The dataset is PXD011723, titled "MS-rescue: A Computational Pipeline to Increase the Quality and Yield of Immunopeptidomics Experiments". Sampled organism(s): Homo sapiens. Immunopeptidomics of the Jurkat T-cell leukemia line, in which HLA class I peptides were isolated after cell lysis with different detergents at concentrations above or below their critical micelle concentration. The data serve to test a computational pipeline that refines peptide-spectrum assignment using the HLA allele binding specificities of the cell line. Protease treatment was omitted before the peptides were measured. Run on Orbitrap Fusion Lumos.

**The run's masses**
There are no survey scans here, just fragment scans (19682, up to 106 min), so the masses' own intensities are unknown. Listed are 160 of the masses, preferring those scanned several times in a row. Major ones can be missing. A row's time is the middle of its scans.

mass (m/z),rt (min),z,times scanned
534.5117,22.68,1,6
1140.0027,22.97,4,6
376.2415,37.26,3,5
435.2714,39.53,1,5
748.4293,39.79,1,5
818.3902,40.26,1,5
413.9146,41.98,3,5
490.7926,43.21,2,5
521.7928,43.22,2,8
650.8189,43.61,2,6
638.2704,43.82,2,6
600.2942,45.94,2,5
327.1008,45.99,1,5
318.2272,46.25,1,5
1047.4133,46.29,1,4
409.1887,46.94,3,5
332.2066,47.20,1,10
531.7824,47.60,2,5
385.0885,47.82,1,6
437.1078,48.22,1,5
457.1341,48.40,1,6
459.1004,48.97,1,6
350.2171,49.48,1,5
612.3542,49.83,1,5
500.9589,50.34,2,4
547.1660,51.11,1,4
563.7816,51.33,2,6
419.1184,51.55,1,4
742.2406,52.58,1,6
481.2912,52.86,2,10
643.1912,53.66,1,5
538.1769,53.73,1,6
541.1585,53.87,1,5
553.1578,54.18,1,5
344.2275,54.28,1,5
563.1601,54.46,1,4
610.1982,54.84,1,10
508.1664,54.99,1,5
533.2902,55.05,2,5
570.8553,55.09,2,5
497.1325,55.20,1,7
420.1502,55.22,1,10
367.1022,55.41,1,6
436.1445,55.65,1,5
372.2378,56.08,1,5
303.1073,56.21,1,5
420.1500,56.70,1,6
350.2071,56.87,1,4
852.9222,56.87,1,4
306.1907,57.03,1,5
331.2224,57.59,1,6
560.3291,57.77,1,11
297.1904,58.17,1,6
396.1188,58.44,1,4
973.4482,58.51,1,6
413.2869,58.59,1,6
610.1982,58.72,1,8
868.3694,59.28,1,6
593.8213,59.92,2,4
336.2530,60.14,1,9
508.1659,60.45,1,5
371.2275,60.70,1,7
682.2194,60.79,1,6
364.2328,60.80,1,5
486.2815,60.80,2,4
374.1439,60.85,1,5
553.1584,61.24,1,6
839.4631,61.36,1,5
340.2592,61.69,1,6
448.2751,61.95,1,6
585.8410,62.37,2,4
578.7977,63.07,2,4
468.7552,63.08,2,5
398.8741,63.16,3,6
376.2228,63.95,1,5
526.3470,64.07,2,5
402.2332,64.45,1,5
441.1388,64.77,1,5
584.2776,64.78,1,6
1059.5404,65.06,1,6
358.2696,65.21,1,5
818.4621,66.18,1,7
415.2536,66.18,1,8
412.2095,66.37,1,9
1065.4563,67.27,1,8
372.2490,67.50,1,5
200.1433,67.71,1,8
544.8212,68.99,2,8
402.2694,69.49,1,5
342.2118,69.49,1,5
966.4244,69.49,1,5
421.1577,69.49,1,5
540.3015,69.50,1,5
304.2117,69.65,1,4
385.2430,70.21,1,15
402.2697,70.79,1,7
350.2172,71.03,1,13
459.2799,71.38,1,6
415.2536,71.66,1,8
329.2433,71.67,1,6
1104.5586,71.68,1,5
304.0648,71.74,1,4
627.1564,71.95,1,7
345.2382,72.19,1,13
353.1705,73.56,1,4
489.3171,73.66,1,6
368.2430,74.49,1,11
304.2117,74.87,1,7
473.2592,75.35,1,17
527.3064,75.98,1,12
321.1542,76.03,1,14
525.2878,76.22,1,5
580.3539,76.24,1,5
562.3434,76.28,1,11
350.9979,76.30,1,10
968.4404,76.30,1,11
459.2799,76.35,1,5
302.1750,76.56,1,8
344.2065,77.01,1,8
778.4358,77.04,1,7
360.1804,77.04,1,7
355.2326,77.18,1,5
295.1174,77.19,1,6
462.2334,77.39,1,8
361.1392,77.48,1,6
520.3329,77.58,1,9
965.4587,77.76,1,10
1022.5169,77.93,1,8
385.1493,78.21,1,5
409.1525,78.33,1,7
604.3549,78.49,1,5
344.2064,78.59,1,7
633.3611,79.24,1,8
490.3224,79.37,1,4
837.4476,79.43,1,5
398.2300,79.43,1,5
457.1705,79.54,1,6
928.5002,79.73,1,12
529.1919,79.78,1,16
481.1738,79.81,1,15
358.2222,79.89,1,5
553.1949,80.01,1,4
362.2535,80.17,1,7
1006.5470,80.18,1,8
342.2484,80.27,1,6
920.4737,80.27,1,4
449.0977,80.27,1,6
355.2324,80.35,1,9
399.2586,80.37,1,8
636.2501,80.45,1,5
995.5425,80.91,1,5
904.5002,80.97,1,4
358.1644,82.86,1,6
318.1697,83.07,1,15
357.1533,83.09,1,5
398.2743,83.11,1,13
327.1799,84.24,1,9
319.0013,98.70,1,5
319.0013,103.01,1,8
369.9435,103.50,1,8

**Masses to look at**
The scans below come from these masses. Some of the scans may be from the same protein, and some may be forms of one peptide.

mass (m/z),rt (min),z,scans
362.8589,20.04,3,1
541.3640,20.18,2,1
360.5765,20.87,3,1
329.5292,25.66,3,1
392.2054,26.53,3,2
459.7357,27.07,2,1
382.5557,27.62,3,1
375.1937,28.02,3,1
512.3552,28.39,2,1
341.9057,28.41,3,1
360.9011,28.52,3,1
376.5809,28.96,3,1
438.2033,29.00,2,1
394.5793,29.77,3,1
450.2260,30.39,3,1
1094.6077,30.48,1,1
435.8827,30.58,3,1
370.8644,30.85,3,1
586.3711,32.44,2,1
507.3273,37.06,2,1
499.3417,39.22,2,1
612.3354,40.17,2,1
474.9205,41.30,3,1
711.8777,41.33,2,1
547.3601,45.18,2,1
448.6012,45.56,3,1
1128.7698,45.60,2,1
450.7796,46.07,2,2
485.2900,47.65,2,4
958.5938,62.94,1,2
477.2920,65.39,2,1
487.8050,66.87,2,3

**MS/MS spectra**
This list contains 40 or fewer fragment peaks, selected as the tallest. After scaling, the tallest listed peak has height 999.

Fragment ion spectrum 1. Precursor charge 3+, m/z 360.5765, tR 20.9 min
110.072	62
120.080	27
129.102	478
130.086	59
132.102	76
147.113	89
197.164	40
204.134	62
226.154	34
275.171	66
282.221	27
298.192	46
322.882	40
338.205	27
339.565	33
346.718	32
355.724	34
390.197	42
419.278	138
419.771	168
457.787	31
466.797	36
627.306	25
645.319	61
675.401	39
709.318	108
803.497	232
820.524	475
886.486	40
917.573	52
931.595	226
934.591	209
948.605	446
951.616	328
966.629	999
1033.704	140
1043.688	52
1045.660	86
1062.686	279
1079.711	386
Peptide matches: {"KPRGRPKKL": "98%"}
From: High mobility group protein HMG-I/HMG-Y (HMGA1, P17096)
Interpreted peaks:
- y1, 132.102
- b2, 226.154
- b5^2, 298.192
- b6-NH3^2, 338.205
- b6^2, 346.718
- b6-NH3, 675.401
- b7-NH3, 803.497
- b7, 820.524
- b8-NH3, 931.595
- y8-NH3, 934.591
- y8, 951.616
- p, 1079.711

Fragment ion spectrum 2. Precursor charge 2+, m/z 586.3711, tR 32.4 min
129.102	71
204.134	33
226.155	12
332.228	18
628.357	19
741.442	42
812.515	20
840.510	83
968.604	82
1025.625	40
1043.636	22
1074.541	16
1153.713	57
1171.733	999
Peptide matches: {"RVMQIIVKGK": "99%"}
From: Protein kinase C theta type (PRKCQ, Q04759)
Interpreted peaks:
- y1-H2O, 129.102
- y2, 204.134
- y3, 332.228
- b5, 628.357
- b6, 741.442
- a7, 812.515
- b7, 840.510
- b8, 968.604
- b9, 1025.625
- p, 1171.733

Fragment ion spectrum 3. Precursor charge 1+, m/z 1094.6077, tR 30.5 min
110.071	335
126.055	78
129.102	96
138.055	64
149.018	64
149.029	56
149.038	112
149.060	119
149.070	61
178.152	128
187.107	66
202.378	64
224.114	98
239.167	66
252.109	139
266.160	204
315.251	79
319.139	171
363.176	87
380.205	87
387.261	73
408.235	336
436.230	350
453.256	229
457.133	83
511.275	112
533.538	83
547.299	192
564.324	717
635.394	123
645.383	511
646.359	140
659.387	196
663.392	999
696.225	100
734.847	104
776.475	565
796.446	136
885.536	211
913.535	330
Peptide matches: {"ALNHKVLHY": "99%"}
From: Engulfment and cell motility protein 2 (ELMO2, Q96JJ3)
Interpreted peaks:
- imm(H), 110.071
- NH-CO internal, 224.114
- NH internal, 252.109
- HK internal, 266.160
- y2, 319.139
- NHK internal, 380.205
- a4, 408.235
- b4, 436.230
- b5-NH3, 547.299
- b5, 564.324
- a6, 635.394
- b6-H2O, 645.383
- y5, 659.387
- b6, 663.392
- b7, 776.475
- y6, 796.446
- a8, 885.536
- b8, 913.535

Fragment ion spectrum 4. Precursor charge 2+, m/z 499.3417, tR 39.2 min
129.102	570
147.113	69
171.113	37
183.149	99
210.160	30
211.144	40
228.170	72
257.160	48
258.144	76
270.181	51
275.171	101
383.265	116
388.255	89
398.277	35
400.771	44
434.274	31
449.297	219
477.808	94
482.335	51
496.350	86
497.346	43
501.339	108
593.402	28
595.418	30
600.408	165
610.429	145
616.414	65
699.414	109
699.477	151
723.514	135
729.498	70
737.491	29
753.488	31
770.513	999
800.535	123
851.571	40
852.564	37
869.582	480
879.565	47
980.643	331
Peptide matches: {"KVAVVLIQK": "99%"}
From: Trafficking protein particle complex subunit 11 (TRAPPC11, Q7Z392)
Interpreted peaks:
- y1-H2O, 129.102
- y1, 147.113
- VA internal, 171.113
- b2-H2O, 210.160
- b2-NH3, 211.144
- b2, 228.170
- y2-H2O, 257.160
- y2-NH3, 258.144
- VAV internal, 270.181
- y2, 275.171
- AVVL internal, 383.265
- y3, 388.255
- b4, 398.277
- b5, 497.346
- y4, 501.339
- b6-NH3, 593.402
- y5, 600.408
- b6, 610.429
- y6, 699.477
- b7, 723.514
- y7-NH3, 753.488
- y7, 770.513
- b8, 851.571
- y8, 869.582

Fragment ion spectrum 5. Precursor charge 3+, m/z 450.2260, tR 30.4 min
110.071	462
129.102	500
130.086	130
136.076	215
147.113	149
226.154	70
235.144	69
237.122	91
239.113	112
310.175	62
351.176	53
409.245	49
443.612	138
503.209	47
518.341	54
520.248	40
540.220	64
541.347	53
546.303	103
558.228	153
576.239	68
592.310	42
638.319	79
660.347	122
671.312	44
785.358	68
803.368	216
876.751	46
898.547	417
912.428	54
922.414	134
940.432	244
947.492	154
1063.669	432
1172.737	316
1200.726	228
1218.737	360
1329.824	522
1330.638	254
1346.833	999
Peptide matches: {"HTYSSLNHVYK": "99%"}
From: FAST kinase domain-containing protein 2, mitochondrial (FASTKD2, Q9NYY8)
Interpreted peaks:
- imm(H), 110.071
- y1-H2O, 129.102
- y1-NH3, 130.086
- imm(Y), 136.076
- y1, 147.113
- b2, 239.113
- y2, 310.175
- NHV internal, 351.176
- y3, 409.245
- b9^2, 520.248
- y4, 546.303
- b5-H2O, 558.228
- b5, 576.239
- y5, 660.347
- b6-H2O, 671.312
- b7-H2O, 785.358
- b7, 803.368
- a8, 912.428
- b8-H2O, 922.414
- b8, 940.432
- y8, 947.492

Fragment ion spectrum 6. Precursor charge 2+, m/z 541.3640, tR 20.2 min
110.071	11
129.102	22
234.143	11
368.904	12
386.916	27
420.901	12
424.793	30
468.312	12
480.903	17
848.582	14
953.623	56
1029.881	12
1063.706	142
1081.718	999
Peptide matches: {"KIRKPPKSK": "90%"}
From: Ribonuclease P protein subunit p38 (RPP38, P78345)
Interpreted peaks:
- y1-H2O, 129.102
- y2, 234.143
- b7^2, 424.793
- b8^2, 468.312
- b7, 848.582
- y8, 953.623
- p, 1081.718

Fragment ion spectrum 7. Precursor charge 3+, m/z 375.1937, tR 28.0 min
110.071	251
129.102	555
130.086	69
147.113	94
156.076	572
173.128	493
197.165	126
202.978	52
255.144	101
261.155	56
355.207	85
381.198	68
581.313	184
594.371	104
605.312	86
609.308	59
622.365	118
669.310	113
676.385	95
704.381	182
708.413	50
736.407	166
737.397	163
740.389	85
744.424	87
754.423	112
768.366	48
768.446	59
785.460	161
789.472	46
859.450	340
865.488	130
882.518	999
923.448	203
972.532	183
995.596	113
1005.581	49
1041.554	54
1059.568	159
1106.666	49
Peptide matches: {"SLDRHM[Oxidation]LVH": "99%"}
From: Ras-responsive element-binding protein 1 (RREB1, Q92766)
Interpreted peaks:
- imm(H), 110.071
- y1, 156.076
- a2, 173.128
- y2, 255.144
- a5, 581.313
- b5, 609.308
- y6-CH4SO, 744.424
- y7-CH4SO, 859.450
- y7, 923.448
- y8-CH4SO, 972.532

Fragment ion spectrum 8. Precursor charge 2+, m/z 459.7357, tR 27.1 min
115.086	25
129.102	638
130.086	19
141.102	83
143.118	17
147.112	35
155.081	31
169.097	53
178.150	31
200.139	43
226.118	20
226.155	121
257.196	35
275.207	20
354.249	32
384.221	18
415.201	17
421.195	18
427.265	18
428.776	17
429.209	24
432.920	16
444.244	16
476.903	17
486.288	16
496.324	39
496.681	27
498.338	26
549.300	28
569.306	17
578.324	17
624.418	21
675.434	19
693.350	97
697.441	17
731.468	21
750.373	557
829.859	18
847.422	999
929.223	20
Peptide matches: {"APGGSSRSSL": "90%"}
From: Immunoglobulin lambda-like polypeptide 1 (IGLL1, P15814)
Interpreted peaks:
- a2, 141.102
- PG internal, 155.081
- b2, 169.097
- b3, 226.118
- y5, 549.300
- y7, 693.350
- y8, 750.373
- y9, 847.422

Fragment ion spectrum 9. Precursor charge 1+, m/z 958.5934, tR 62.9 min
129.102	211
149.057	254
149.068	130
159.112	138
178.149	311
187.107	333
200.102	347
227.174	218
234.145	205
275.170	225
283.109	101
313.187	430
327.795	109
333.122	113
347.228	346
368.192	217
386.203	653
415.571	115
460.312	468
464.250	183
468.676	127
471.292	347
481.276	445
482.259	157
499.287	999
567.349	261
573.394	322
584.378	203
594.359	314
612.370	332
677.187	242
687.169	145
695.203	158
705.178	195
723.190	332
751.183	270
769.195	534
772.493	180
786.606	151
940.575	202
Peptide matches: {"SVAQLLLSK": "99%"}
From: Lysine-specific demethylase 5A (KDM5A, P29375)
Interpreted peaks:
- y1-H2O, 129.102
- a2, 159.112
- b2, 187.107
- AQ internal, 200.102
- LL internal, 227.174
- y2, 234.145
- AQL internal, 313.187
- y3, 347.228
- b4-H2O, 368.192
- b4, 386.203
- y4, 460.312
- a5, 471.292
- b5-H2O, 481.276
- b5-NH3, 482.259
- b5, 499.287
- y5, 573.394
- a6, 584.378
- b6-H2O, 594.359
- b6, 612.370
- y7, 772.493
- p-H2O, 940.575

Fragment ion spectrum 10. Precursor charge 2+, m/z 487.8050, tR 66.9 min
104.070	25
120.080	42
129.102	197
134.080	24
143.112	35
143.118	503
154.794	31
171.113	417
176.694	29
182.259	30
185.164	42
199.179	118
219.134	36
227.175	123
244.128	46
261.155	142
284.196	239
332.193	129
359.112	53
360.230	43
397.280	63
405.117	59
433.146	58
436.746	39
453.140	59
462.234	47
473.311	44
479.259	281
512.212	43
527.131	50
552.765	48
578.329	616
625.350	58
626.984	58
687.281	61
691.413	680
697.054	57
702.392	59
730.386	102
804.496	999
Peptide matches: {"AVLLVFANK": "99%"}
From: ADP-ribosylation factor 5 (ARF5, P84085) (or a close relative)
Interpreted peaks:
- imm(F), 120.080
- y1-H2O, 129.102
- a2, 143.118
- b2, 171.113
- LL-CO internal, 199.179
- LL internal, 227.175
- y2-NH3, 244.128
- y2, 261.155
- b3, 284.196
- y3, 332.193
- LVF internal, 360.230
- b4, 397.280
- y4-NH3, 462.234
- LLVF internal, 473.311
- y4, 479.259
- y5, 578.329
- y6, 691.413
- y7, 804.496

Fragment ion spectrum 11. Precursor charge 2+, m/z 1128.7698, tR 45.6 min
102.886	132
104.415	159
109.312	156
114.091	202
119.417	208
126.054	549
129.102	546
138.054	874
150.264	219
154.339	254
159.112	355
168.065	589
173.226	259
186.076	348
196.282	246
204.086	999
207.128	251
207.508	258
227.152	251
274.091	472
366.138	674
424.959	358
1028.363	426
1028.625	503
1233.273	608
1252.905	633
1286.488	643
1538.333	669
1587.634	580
Peptide matches: none found

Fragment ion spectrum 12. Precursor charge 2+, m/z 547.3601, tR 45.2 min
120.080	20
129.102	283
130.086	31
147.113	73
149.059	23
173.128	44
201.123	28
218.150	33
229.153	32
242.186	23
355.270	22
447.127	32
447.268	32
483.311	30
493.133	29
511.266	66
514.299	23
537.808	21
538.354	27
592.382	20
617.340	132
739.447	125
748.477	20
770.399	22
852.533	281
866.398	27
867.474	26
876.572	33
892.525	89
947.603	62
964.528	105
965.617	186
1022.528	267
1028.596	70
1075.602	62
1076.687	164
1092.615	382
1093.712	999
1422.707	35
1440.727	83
Peptide matches: {"KLLFKFVAK": "99%"}
From: Trafficking protein particle complex subunit 11 (TRAPPC11, Q7Z392)
Interpreted peaks:
- imm(F), 120.080
- y1-H2O, 129.102
- y1-NH3, 130.086
- y1, 147.113
- y2-NH3, 201.123
- y2, 218.150
- b2, 242.186
- b3, 355.270
- y8^2, 483.311
- p-H2O^2, 538.354
- y5, 592.382
- y6, 739.447
- y7, 852.533
- b7, 876.572
- b8, 947.603
- y8, 965.617
- p, 1093.712

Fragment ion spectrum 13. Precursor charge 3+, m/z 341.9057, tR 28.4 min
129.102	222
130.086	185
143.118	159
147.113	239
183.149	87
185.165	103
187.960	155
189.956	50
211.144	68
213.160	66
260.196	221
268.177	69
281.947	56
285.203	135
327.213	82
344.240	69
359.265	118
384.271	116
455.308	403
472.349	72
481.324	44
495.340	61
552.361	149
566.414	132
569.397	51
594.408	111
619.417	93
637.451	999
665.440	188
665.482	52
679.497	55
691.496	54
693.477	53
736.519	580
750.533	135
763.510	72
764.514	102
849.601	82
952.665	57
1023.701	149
Peptide matches: {"AVRKPIVLK": "99%"}
From: Sororin (CDCA5, Q96FF9)
Interpreted peaks:
- y1-H2O, 129.102
- y1-NH3, 130.086
- a2, 143.118
- y1, 147.113
- y2, 260.196
- y5^2, 285.203
- b3, 327.213
- y3, 359.265
- VRK internal, 384.271
- b4, 455.308
- y4, 472.349
- VRKP internal, 481.324
- RKPI internal, 495.340
- b5, 552.361
- y5, 569.397
- a6, 637.451
- b6, 665.440
- a7, 736.519
- b7, 764.514
- y8, 952.665
- p, 1023.701

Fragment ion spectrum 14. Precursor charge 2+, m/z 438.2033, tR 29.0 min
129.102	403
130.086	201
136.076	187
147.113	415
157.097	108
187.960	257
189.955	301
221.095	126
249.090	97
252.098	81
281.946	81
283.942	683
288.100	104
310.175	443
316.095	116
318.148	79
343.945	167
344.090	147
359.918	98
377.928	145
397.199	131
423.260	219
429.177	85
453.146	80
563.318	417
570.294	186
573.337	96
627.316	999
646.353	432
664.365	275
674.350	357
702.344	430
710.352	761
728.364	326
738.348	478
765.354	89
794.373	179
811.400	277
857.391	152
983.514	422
Peptide matches: no reliable match

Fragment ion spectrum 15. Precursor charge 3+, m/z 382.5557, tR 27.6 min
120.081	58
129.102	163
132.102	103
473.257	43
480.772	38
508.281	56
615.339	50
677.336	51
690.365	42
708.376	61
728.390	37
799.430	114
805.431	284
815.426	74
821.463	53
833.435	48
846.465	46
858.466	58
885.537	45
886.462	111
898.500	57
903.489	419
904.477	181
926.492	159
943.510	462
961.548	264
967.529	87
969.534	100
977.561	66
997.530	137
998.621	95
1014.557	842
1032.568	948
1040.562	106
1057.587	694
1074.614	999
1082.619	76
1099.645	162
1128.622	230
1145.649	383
Peptide matches: {"APRNGFRSKL": "99%"}
From: Protein Jumonji (JARID2, Q92833)
Interpreted peaks:
- imm(F), 120.081
- y1, 132.102
- y8-NH3^2, 480.772
- PRNGFR internal, 728.390
- b7, 799.430
- y7, 821.463
- a8, 858.466
- b8, 886.462
- y8, 977.561
- b9-NH3, 997.530
- b9, 1014.557
- y9-NH3, 1057.587
- y9, 1074.614
- p, 1145.649

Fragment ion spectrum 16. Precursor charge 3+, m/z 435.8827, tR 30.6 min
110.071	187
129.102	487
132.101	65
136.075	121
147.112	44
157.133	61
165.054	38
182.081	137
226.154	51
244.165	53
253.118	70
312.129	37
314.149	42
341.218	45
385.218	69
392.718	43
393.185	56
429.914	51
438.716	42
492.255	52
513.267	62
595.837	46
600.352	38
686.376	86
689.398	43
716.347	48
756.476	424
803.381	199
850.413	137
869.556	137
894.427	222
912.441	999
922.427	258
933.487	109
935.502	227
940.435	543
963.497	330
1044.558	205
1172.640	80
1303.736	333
Peptide matches: {"RTFSHSSHLAY": "99%"}
From: Zinc finger protein 445 (ZNF445, P59923)
Interpreted peaks:
- imm(H), 110.071
- imm(Y), 136.075
- y1, 182.081
- y2, 253.118
- SHS internal, 312.129
- b7-H2O^2, 393.185
- b4, 492.255
- b6, 716.347
- b7, 803.381
- a8, 912.441
- b8-H2O, 922.427
- b8, 940.435

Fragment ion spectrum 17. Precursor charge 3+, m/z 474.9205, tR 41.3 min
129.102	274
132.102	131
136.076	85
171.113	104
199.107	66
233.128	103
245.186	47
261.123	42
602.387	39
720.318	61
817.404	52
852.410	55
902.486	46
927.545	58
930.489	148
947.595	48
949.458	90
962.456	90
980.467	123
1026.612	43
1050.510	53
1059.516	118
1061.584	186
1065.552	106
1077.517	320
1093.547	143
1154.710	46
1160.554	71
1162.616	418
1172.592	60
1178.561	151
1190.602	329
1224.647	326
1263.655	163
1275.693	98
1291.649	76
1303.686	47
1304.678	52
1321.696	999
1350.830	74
Peptide matches: {"TPYSEKDTKQIL": "98%"}
From: RuvB-like 2 (RUVBL2, Q9Y230)
Interpreted peaks:
- y1, 132.102
- imm(Y), 136.076
- a2, 171.113
- b2, 199.107
- PY-CO internal, 233.128
- y2, 245.186
- PY internal, 261.123
- y5, 602.387
- PYSEKD internal, 720.318
- b9, 1050.510
- y9, 1061.584
- b10-H2O, 1160.554
- b10, 1178.561
- y10, 1224.647
- a11, 1263.655
- b11, 1291.649
- y11-H2O, 1303.686
- y11-NH3, 1304.678
- y11, 1321.696

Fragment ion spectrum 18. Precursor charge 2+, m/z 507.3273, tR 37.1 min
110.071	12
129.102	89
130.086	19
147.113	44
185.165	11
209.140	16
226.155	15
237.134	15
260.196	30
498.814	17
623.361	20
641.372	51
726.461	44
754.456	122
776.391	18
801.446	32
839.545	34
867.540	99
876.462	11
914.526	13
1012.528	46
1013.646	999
Peptide matches: {"RLVQGSILK": "90%"}
From: Proliferating cell nuclear antigen (PCNA, P12004)
Interpreted peaks:
- y1-H2O, 129.102
- y1-NH3, 130.086
- y1, 147.113
- y2, 260.196
- p-NH3^2, 498.814
- b6-H2O, 623.361
- b6, 641.372
- a7, 726.461
- b7, 754.456
- a8, 839.545
- b8, 867.540
- p, 1013.646

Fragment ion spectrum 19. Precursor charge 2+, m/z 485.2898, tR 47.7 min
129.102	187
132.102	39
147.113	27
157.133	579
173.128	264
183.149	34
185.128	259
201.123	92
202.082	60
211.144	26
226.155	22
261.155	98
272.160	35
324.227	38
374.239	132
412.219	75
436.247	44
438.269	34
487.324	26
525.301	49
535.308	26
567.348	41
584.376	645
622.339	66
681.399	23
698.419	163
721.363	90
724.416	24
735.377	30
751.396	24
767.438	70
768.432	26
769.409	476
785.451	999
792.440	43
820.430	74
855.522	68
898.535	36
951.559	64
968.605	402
Peptide matches: {"ALSNPILNK": "99%"}
From: Fidgetin-like protein 1 (FIGNL1, Q6PIW4)
Interpreted peaks:
- y1-H2O, 129.102
- y1, 147.113
- a2, 157.133
- LS-CO internal, 173.128
- PI-CO internal, 183.149
- b2, 185.128
- LS internal, 201.123
- SN internal, 202.082
- PI internal, 211.144
- y2, 261.155
- b3, 272.160
- PIL internal, 324.227
- y3, 374.239
- LSNP internal, 412.219
- NPIL internal, 438.269
- y4, 487.324
- y5-NH3, 567.348
- y5, 584.376
- y6-NH3, 681.399
- y6, 698.419
- y7-H2O, 767.438
- y7-NH3, 768.432
- y7, 785.451
- y8, 898.535

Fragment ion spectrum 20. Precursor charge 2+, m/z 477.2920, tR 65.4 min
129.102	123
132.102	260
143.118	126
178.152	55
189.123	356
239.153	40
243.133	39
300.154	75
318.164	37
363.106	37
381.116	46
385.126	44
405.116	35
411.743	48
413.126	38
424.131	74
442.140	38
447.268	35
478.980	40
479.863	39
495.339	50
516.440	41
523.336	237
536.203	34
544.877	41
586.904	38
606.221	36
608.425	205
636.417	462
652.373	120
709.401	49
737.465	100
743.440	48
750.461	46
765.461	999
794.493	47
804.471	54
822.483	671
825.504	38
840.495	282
Peptide matches: {"LPRGVLEGL": "99%"}
From: Suppressor APC domain-containing protein 2 (SAPCD2, Q86UD0)
Interpreted peaks:
- y1, 132.102
- y2, 189.123
- LE internal, 243.133
- y3-H2O, 300.154
- y3, 318.164
- b8^2, 411.743
- a5, 495.339
- b5, 523.336
- a6, 608.425
- b6, 636.417
- PRGVLE internal, 652.373
- a7, 737.465
- y7, 743.440
- b7, 765.461
- a8, 794.493
- b8-H2O, 804.471
- b8, 822.483
- y8, 840.495

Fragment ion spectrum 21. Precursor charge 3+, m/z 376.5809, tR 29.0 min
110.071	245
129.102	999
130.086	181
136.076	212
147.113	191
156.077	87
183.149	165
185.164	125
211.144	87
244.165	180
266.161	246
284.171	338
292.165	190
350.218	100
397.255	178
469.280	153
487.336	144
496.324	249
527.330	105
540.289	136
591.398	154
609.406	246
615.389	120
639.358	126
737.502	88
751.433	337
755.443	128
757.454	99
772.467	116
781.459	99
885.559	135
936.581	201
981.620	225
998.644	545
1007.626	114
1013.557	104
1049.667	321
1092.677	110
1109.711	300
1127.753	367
Peptide matches: {"KVYKLVIHK": "99%"}
From: GATOR1 complex protein DEPDC5 (DEPDC5, O75140)
Interpreted peaks:
- imm(H), 110.071
- y1-H2O, 129.102
- y1-NH3, 130.086
- imm(Y), 136.076
- y1, 147.113
- b2-NH3, 211.144
- y2-H2O, 266.161
- y2, 284.171
- VIH internal, 350.218
- y3, 397.255
- y4, 496.324
- y5, 609.406
- b5-NH3, 615.389
- y6, 737.502
- b8, 981.620

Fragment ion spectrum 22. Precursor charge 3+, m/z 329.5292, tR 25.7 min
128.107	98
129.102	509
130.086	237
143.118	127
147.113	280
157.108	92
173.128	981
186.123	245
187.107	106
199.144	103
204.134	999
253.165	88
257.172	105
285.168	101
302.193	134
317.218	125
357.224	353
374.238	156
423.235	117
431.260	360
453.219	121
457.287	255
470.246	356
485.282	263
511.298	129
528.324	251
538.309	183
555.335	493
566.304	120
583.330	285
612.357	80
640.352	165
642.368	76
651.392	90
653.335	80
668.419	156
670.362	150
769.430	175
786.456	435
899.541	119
Peptide matches: {"SIRQAGGIGK": "99%"}
From: WASH complex subunit 1 (WASHC1, A8K0Z3) (or a close relative)
Interpreted peaks:
- y1-H2O, 129.102
- y1-NH3, 130.086
- y1, 147.113
- a2, 173.128
- y2-H2O, 186.123
- y2-NH3, 187.107
- y2, 204.134
- RQ-CO internal, 257.172
- RQ internal, 285.168
- y3, 317.218
- b3, 357.224
- y4, 374.238
- y5, 431.260
- a4, 457.287
- b4, 485.282
- b5-H2O, 538.309
- a7, 642.368
- b7-NH3, 653.335
- b7, 670.362
- y8-NH3, 769.430
- y8, 786.456
- y9, 899.541

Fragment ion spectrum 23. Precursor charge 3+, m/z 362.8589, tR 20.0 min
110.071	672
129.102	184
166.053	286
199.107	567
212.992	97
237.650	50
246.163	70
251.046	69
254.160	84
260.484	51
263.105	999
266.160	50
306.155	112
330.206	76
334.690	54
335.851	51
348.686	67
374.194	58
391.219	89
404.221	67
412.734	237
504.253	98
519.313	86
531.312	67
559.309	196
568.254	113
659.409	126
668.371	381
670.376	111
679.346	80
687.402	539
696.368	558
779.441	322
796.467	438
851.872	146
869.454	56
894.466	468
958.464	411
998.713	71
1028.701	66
Peptide matches: {"KPRHPAHPM[Oxidation]": "99%"}
From: Plectin (PLEC, Q15149)
Interpreted peaks:
- imm(H), 110.071
- y1, 166.053
- y2-CH4SO, 199.107
- PR internal, 254.160
- y2, 263.105
- HPA internal, 306.155
- PRH internal, 391.219
- b7-NH3^2, 404.221
- b7^2, 412.734
- y5-CH4SO, 504.253
- b4, 519.313
- PRHPA internal, 559.309
- y5, 568.254
- a6, 659.409
- b6-NH3, 670.376
- b6, 687.402
- PRHPAH internal, 696.368
- y8-CH4SO, 894.466
- y8, 958.464

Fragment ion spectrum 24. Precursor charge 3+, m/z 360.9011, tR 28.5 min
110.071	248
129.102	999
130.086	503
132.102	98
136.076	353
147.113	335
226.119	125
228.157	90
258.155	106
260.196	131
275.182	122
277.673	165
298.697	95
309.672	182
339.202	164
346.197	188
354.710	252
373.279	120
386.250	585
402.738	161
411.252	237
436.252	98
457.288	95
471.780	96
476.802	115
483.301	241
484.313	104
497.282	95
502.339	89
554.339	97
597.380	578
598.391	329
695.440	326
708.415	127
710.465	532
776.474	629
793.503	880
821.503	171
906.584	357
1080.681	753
Peptide matches: {"RTKPPQLLK": "99%"}
From: Midasin (MDN1, Q9NU22)
Interpreted peaks:
- y1-H2O, 129.102
- y1-NH3, 130.086
- y1, 147.113
- b2, 258.155
- y2, 260.196
- y7^3, 275.182
- PQL internal, 339.202
- b6-NH3^2, 346.197
- b6^2, 354.710
- y3, 373.279
- b3, 386.250
- b7-NH3^2, 402.738
- b7^2, 411.252
- PPQL internal, 436.252
- b4, 483.301
- y4-NH3, 484.313
- y5, 598.391
- y6, 695.440
- b6, 708.415
- a7, 793.503
- b7, 821.503
- p, 1080.681

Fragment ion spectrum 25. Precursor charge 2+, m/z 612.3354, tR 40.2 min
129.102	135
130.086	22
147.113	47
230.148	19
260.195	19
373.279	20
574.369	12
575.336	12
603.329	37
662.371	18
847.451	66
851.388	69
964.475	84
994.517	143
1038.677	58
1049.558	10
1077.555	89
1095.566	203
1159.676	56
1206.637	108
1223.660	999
Peptide matches: {"KAFSQSSDLIK": "99%"}
From: Zinc finger protein 768 (ZNF768, Q9H5H4)
Interpreted peaks:
- y1-H2O, 129.102
- y1-NH3, 130.086
- y1, 147.113
- y2, 260.195
- y3, 373.279
- y5, 575.336
- p-H2O^2, 603.329
- y6, 662.371
- b8, 851.388
- b9, 964.475
- a10, 1049.558
- b10, 1077.555
- y10, 1095.566
- p, 1223.660

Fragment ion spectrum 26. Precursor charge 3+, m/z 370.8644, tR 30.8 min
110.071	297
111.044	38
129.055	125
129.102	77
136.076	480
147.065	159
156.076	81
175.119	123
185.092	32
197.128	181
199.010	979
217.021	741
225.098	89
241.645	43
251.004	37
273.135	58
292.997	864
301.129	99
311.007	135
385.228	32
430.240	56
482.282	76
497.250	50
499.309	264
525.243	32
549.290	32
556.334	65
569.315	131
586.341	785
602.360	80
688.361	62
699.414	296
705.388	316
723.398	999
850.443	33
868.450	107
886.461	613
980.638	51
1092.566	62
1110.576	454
Peptide matches: {"[Gln->pyro-Glu]-QLYHSPARR": "99%"}
From: ELAV-like protein 1 (ELAVL1, Q15717)
Interpreted peaks:
- imm(H), 110.071
- imm(Y), 136.076
- y1, 175.119
- SP internal, 185.092
- a2, 197.128
- HS internal, 225.098
- y4-NH3^2, 241.645
- YH-CO internal, 273.135
- YH internal, 301.129
- y3-NH3, 385.228
- y4-NH3, 482.282
- a4, 497.250
- y4, 499.309
- b4, 525.243
- y5-NH3, 569.315
- y5, 586.341
- y6-H2O, 705.388
- y6, 723.398
- y7-H2O, 868.450
- y7, 886.461
- p, 1110.576

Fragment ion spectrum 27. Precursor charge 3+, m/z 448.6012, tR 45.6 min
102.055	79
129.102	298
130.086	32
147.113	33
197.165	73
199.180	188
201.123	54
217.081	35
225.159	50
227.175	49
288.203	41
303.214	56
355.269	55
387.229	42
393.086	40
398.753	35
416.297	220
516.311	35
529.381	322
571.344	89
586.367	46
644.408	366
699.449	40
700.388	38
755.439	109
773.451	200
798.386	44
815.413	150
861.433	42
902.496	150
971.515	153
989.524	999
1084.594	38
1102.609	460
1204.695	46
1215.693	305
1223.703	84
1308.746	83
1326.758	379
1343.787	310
Peptide matches: {"KLISEEDLLRK": "99%"}
From: Myc proto-oncogene protein (MYC, P01106)
Interpreted peaks:
- imm(E), 102.055
- y1-H2O, 129.102
- y1-NH3, 130.086
- y1, 147.113
- LI-CO internal, 199.180
- IS internal, 201.123
- SE internal, 217.081
- b2-NH3, 225.159
- LI internal, 227.175
- y2, 303.214
- b3, 355.269
- y6^2, 387.229
- y3, 416.297
- y4, 529.381
- b5, 571.344
- y5, 644.408
- b6, 700.388
- y6-H2O, 755.439
- y6, 773.451
- b7-NH3, 798.386
- b7, 815.413
- y7, 902.496
- y8-H2O, 971.515
- y8, 989.524
- y9-H2O, 1084.594
- y9, 1102.609
- y10, 1215.693
- p, 1343.787

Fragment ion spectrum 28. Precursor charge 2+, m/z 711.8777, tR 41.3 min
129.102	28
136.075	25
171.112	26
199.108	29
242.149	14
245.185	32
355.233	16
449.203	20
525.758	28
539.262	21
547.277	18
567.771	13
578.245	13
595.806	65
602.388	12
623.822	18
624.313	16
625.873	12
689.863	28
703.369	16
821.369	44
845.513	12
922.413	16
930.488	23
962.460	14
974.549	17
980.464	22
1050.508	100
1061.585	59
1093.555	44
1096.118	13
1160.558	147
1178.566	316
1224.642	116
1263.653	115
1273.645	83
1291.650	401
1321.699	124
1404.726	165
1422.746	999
Same neutral mass as scan 17, in a different charge state and at about the same time. Shared peaks include that scan's b9, b10, b11, y2, y5, y9, y10 and y11.
Peptide matches: {"TPYSEKDTKQIL": "99%"}
From: RuvB-like 2 (RUVBL2, Q9Y230)
Interpreted peaks:
- imm(Y), 136.075
- a2, 171.112
- b2, 199.108
- QI internal, 242.149
- y2, 245.185
- y3-H2O, 355.233
- b4, 449.203
- b9^2, 525.758
- b5, 578.245
- y5, 602.388
- p-NH3^2, 703.369
- b7, 821.369
- y7, 845.513
- b8, 922.413
- y8, 974.549
- b9, 1050.508
- y9, 1061.585
- b10-H2O, 1160.558
- b10, 1178.566
- y10, 1224.642
- a11, 1263.653
- b11-H2O, 1273.645
- b11, 1291.650
- y11, 1321.699
- p, 1422.746

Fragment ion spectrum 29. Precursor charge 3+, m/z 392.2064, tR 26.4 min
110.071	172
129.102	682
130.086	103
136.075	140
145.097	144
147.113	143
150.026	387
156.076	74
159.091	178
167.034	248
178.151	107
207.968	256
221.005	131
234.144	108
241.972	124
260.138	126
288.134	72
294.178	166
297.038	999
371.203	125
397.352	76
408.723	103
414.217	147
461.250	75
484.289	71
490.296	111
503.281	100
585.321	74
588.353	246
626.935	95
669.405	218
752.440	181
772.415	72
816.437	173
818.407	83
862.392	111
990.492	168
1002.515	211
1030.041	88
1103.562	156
Peptide matches: {"ATWM[Oxidation]GKIHSK": "99%"}
From: Xaa-Pro dipeptidase (PEPD, P12955)
Interpreted peaks:
- imm(H), 110.071
- y1-H2O, 129.102
- y1-NH3, 130.086
- a2, 145.097
- y1, 147.113
- imm(W), 159.091
- y2, 234.144
- y3, 371.203
- y7^2, 408.723
- y4, 484.289
- y6, 669.405
- y7-CH4SO, 752.440
- y7, 816.437
- y8, 1002.515
- y9, 1103.562

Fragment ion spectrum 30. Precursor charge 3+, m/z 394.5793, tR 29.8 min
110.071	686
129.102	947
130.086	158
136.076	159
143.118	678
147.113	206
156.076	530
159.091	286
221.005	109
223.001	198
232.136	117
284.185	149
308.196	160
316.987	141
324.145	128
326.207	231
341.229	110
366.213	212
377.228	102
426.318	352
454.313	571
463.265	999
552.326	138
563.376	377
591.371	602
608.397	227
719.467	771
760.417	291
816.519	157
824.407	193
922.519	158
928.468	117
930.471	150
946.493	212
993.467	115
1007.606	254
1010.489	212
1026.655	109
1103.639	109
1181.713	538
Peptide matches: {"RLALHKPPLH": "99%"}
From: Cleavage and polyadenylation specificity factor subunit 1 (CPSF1, Q10570)
Interpreted peaks:
- imm(H), 110.071
- y1, 156.076
- y4^2, 232.136
- PPL internal, 308.196
- b3, 341.229
- y3, 366.213
- a4, 426.318
- b4, 454.313
- y4, 463.265
- a5, 563.376
- b5, 591.371
- b6, 719.467
- b7, 816.519
- b9, 1026.655

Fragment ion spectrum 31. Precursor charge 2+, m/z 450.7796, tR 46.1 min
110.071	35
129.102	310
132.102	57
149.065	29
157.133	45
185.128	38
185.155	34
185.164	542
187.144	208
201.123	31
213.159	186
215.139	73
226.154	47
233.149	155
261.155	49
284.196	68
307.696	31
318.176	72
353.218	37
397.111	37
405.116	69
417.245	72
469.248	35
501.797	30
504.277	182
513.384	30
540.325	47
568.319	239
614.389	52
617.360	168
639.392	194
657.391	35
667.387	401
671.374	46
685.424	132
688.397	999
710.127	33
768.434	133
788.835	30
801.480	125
Peptide matches: {"VIALSVGNK": "99%"}
From: Nuclear pore membrane glycoprotein 210 (NUP210, Q8TEM1)
Interpreted peaks:
- y1-H2O, 129.102
- IA-CO internal, 157.133
- IA internal, 185.128
- a2, 185.164
- LS internal, 201.123
- b2, 213.159
- y2, 261.155
- b3, 284.196
- y3, 318.176
- y4, 417.245
- y5, 504.277
- y6, 617.360
- y7-NH3, 671.374
- y7, 688.397
- y8, 801.480
Another precursor seems to contribute: RPSGAVVTL, 2+, precursor 450.27. Ions: y1 132.102, y2 233.149, b5 469.248, b6 568.319, b7 667.387, b8 768.434

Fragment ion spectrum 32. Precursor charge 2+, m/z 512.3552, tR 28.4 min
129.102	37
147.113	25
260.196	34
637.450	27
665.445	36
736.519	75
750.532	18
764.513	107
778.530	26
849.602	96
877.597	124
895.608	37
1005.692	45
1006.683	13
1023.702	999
Same neutral mass as scan 13, at another charge and at about the same time. Recurring here: that scan's b6, b7, y1 and y2.
Peptide matches: {"AVRKPIVLK": "90%"}
From: Sororin (CDCA5, Q96FF9)
Interpreted peaks:
- y1-H2O, 129.102
- y1, 147.113
- y2, 260.196
- a6, 637.450
- b6, 665.445
- a7, 736.519
- b7, 764.513
- a8, 849.602
- b8, 877.597
- p, 1023.702

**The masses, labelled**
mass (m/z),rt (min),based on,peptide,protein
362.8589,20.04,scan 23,KPRHPAHPM[Oxidation],PLEC
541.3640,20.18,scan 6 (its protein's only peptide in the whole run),KIRKPPKSK,RPP38 (rests on one peptide)
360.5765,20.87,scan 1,KPRGRPKKL,HMGA1
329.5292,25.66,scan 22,SIRQAGGIGK,WASHC1 (or a close relative)
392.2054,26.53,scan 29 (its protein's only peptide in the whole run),ATWM[Oxidation]GKIHSK,PEPD (rests on one peptide)
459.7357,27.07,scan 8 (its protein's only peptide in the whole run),APGGSSRSSL,IGLL1 (rests on one peptide)
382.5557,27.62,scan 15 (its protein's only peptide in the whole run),APRNGFRSKL,JARID2 (rests on one peptide)
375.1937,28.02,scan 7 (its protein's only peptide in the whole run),SLDRHM[Oxidation]LVH,RREB1 (rests on one peptide)
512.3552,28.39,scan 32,AVRKPIVLK,CDCA5
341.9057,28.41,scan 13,AVRKPIVLK,CDCA5
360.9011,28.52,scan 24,RTKPPQLLK,MDN1
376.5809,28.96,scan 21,KVYKLVIHK,DEPDC5
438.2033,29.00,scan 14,unknown,-
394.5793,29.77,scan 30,RLALHKPPLH,CPSF1
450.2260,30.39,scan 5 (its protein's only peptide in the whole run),HTYSSLNHVYK,FASTKD2 (rests on one peptide)
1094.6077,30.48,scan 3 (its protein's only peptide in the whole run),ALNHKVLHY,ELMO2 (rests on one peptide)
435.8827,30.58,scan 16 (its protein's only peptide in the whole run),RTFSHSSHLAY,ZNF445 (rests on one peptide)
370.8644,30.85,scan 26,[Gln->pyro-Glu]-QLYHSPARR,ELAVL1
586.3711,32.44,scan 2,RVMQIIVKGK,PRKCQ
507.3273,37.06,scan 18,RLVQGSILK,PCNA
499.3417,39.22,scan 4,KVAVVLIQK,TRAPPC11
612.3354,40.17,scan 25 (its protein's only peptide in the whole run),KAFSQSSDLIK,ZNF768 (rests on one peptide)
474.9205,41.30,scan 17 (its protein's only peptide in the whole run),TPYSEKDTKQIL,RUVBL2 (rests on one peptide)
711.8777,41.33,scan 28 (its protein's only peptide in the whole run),TPYSEKDTKQIL,RUVBL2 (rests on one peptide)
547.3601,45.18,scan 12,KLLFKFVAK,TRAPPC11
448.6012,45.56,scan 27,KLISEEDLLRK,MYC
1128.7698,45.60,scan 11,unknown,-
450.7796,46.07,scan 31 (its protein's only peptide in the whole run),VIALSVGNK,NUP210 (rests on one peptide)
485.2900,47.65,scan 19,ALSNPILNK,FIGNL1
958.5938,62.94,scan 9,SVAQLLLSK,KDM5A
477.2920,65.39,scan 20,LPRGVLEGL,SAPCD2
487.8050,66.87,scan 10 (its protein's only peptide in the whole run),AVLLVFANK,ARF5 (or a close relative) (rests on one peptide)

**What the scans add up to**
- Scans 4 and 12: 2 peptides of Trafficking protein particle complex subunit 11 (TRAPPC11, Q7Z392). These scans cover residues 134-142 and 666-674 of its 1133 residues.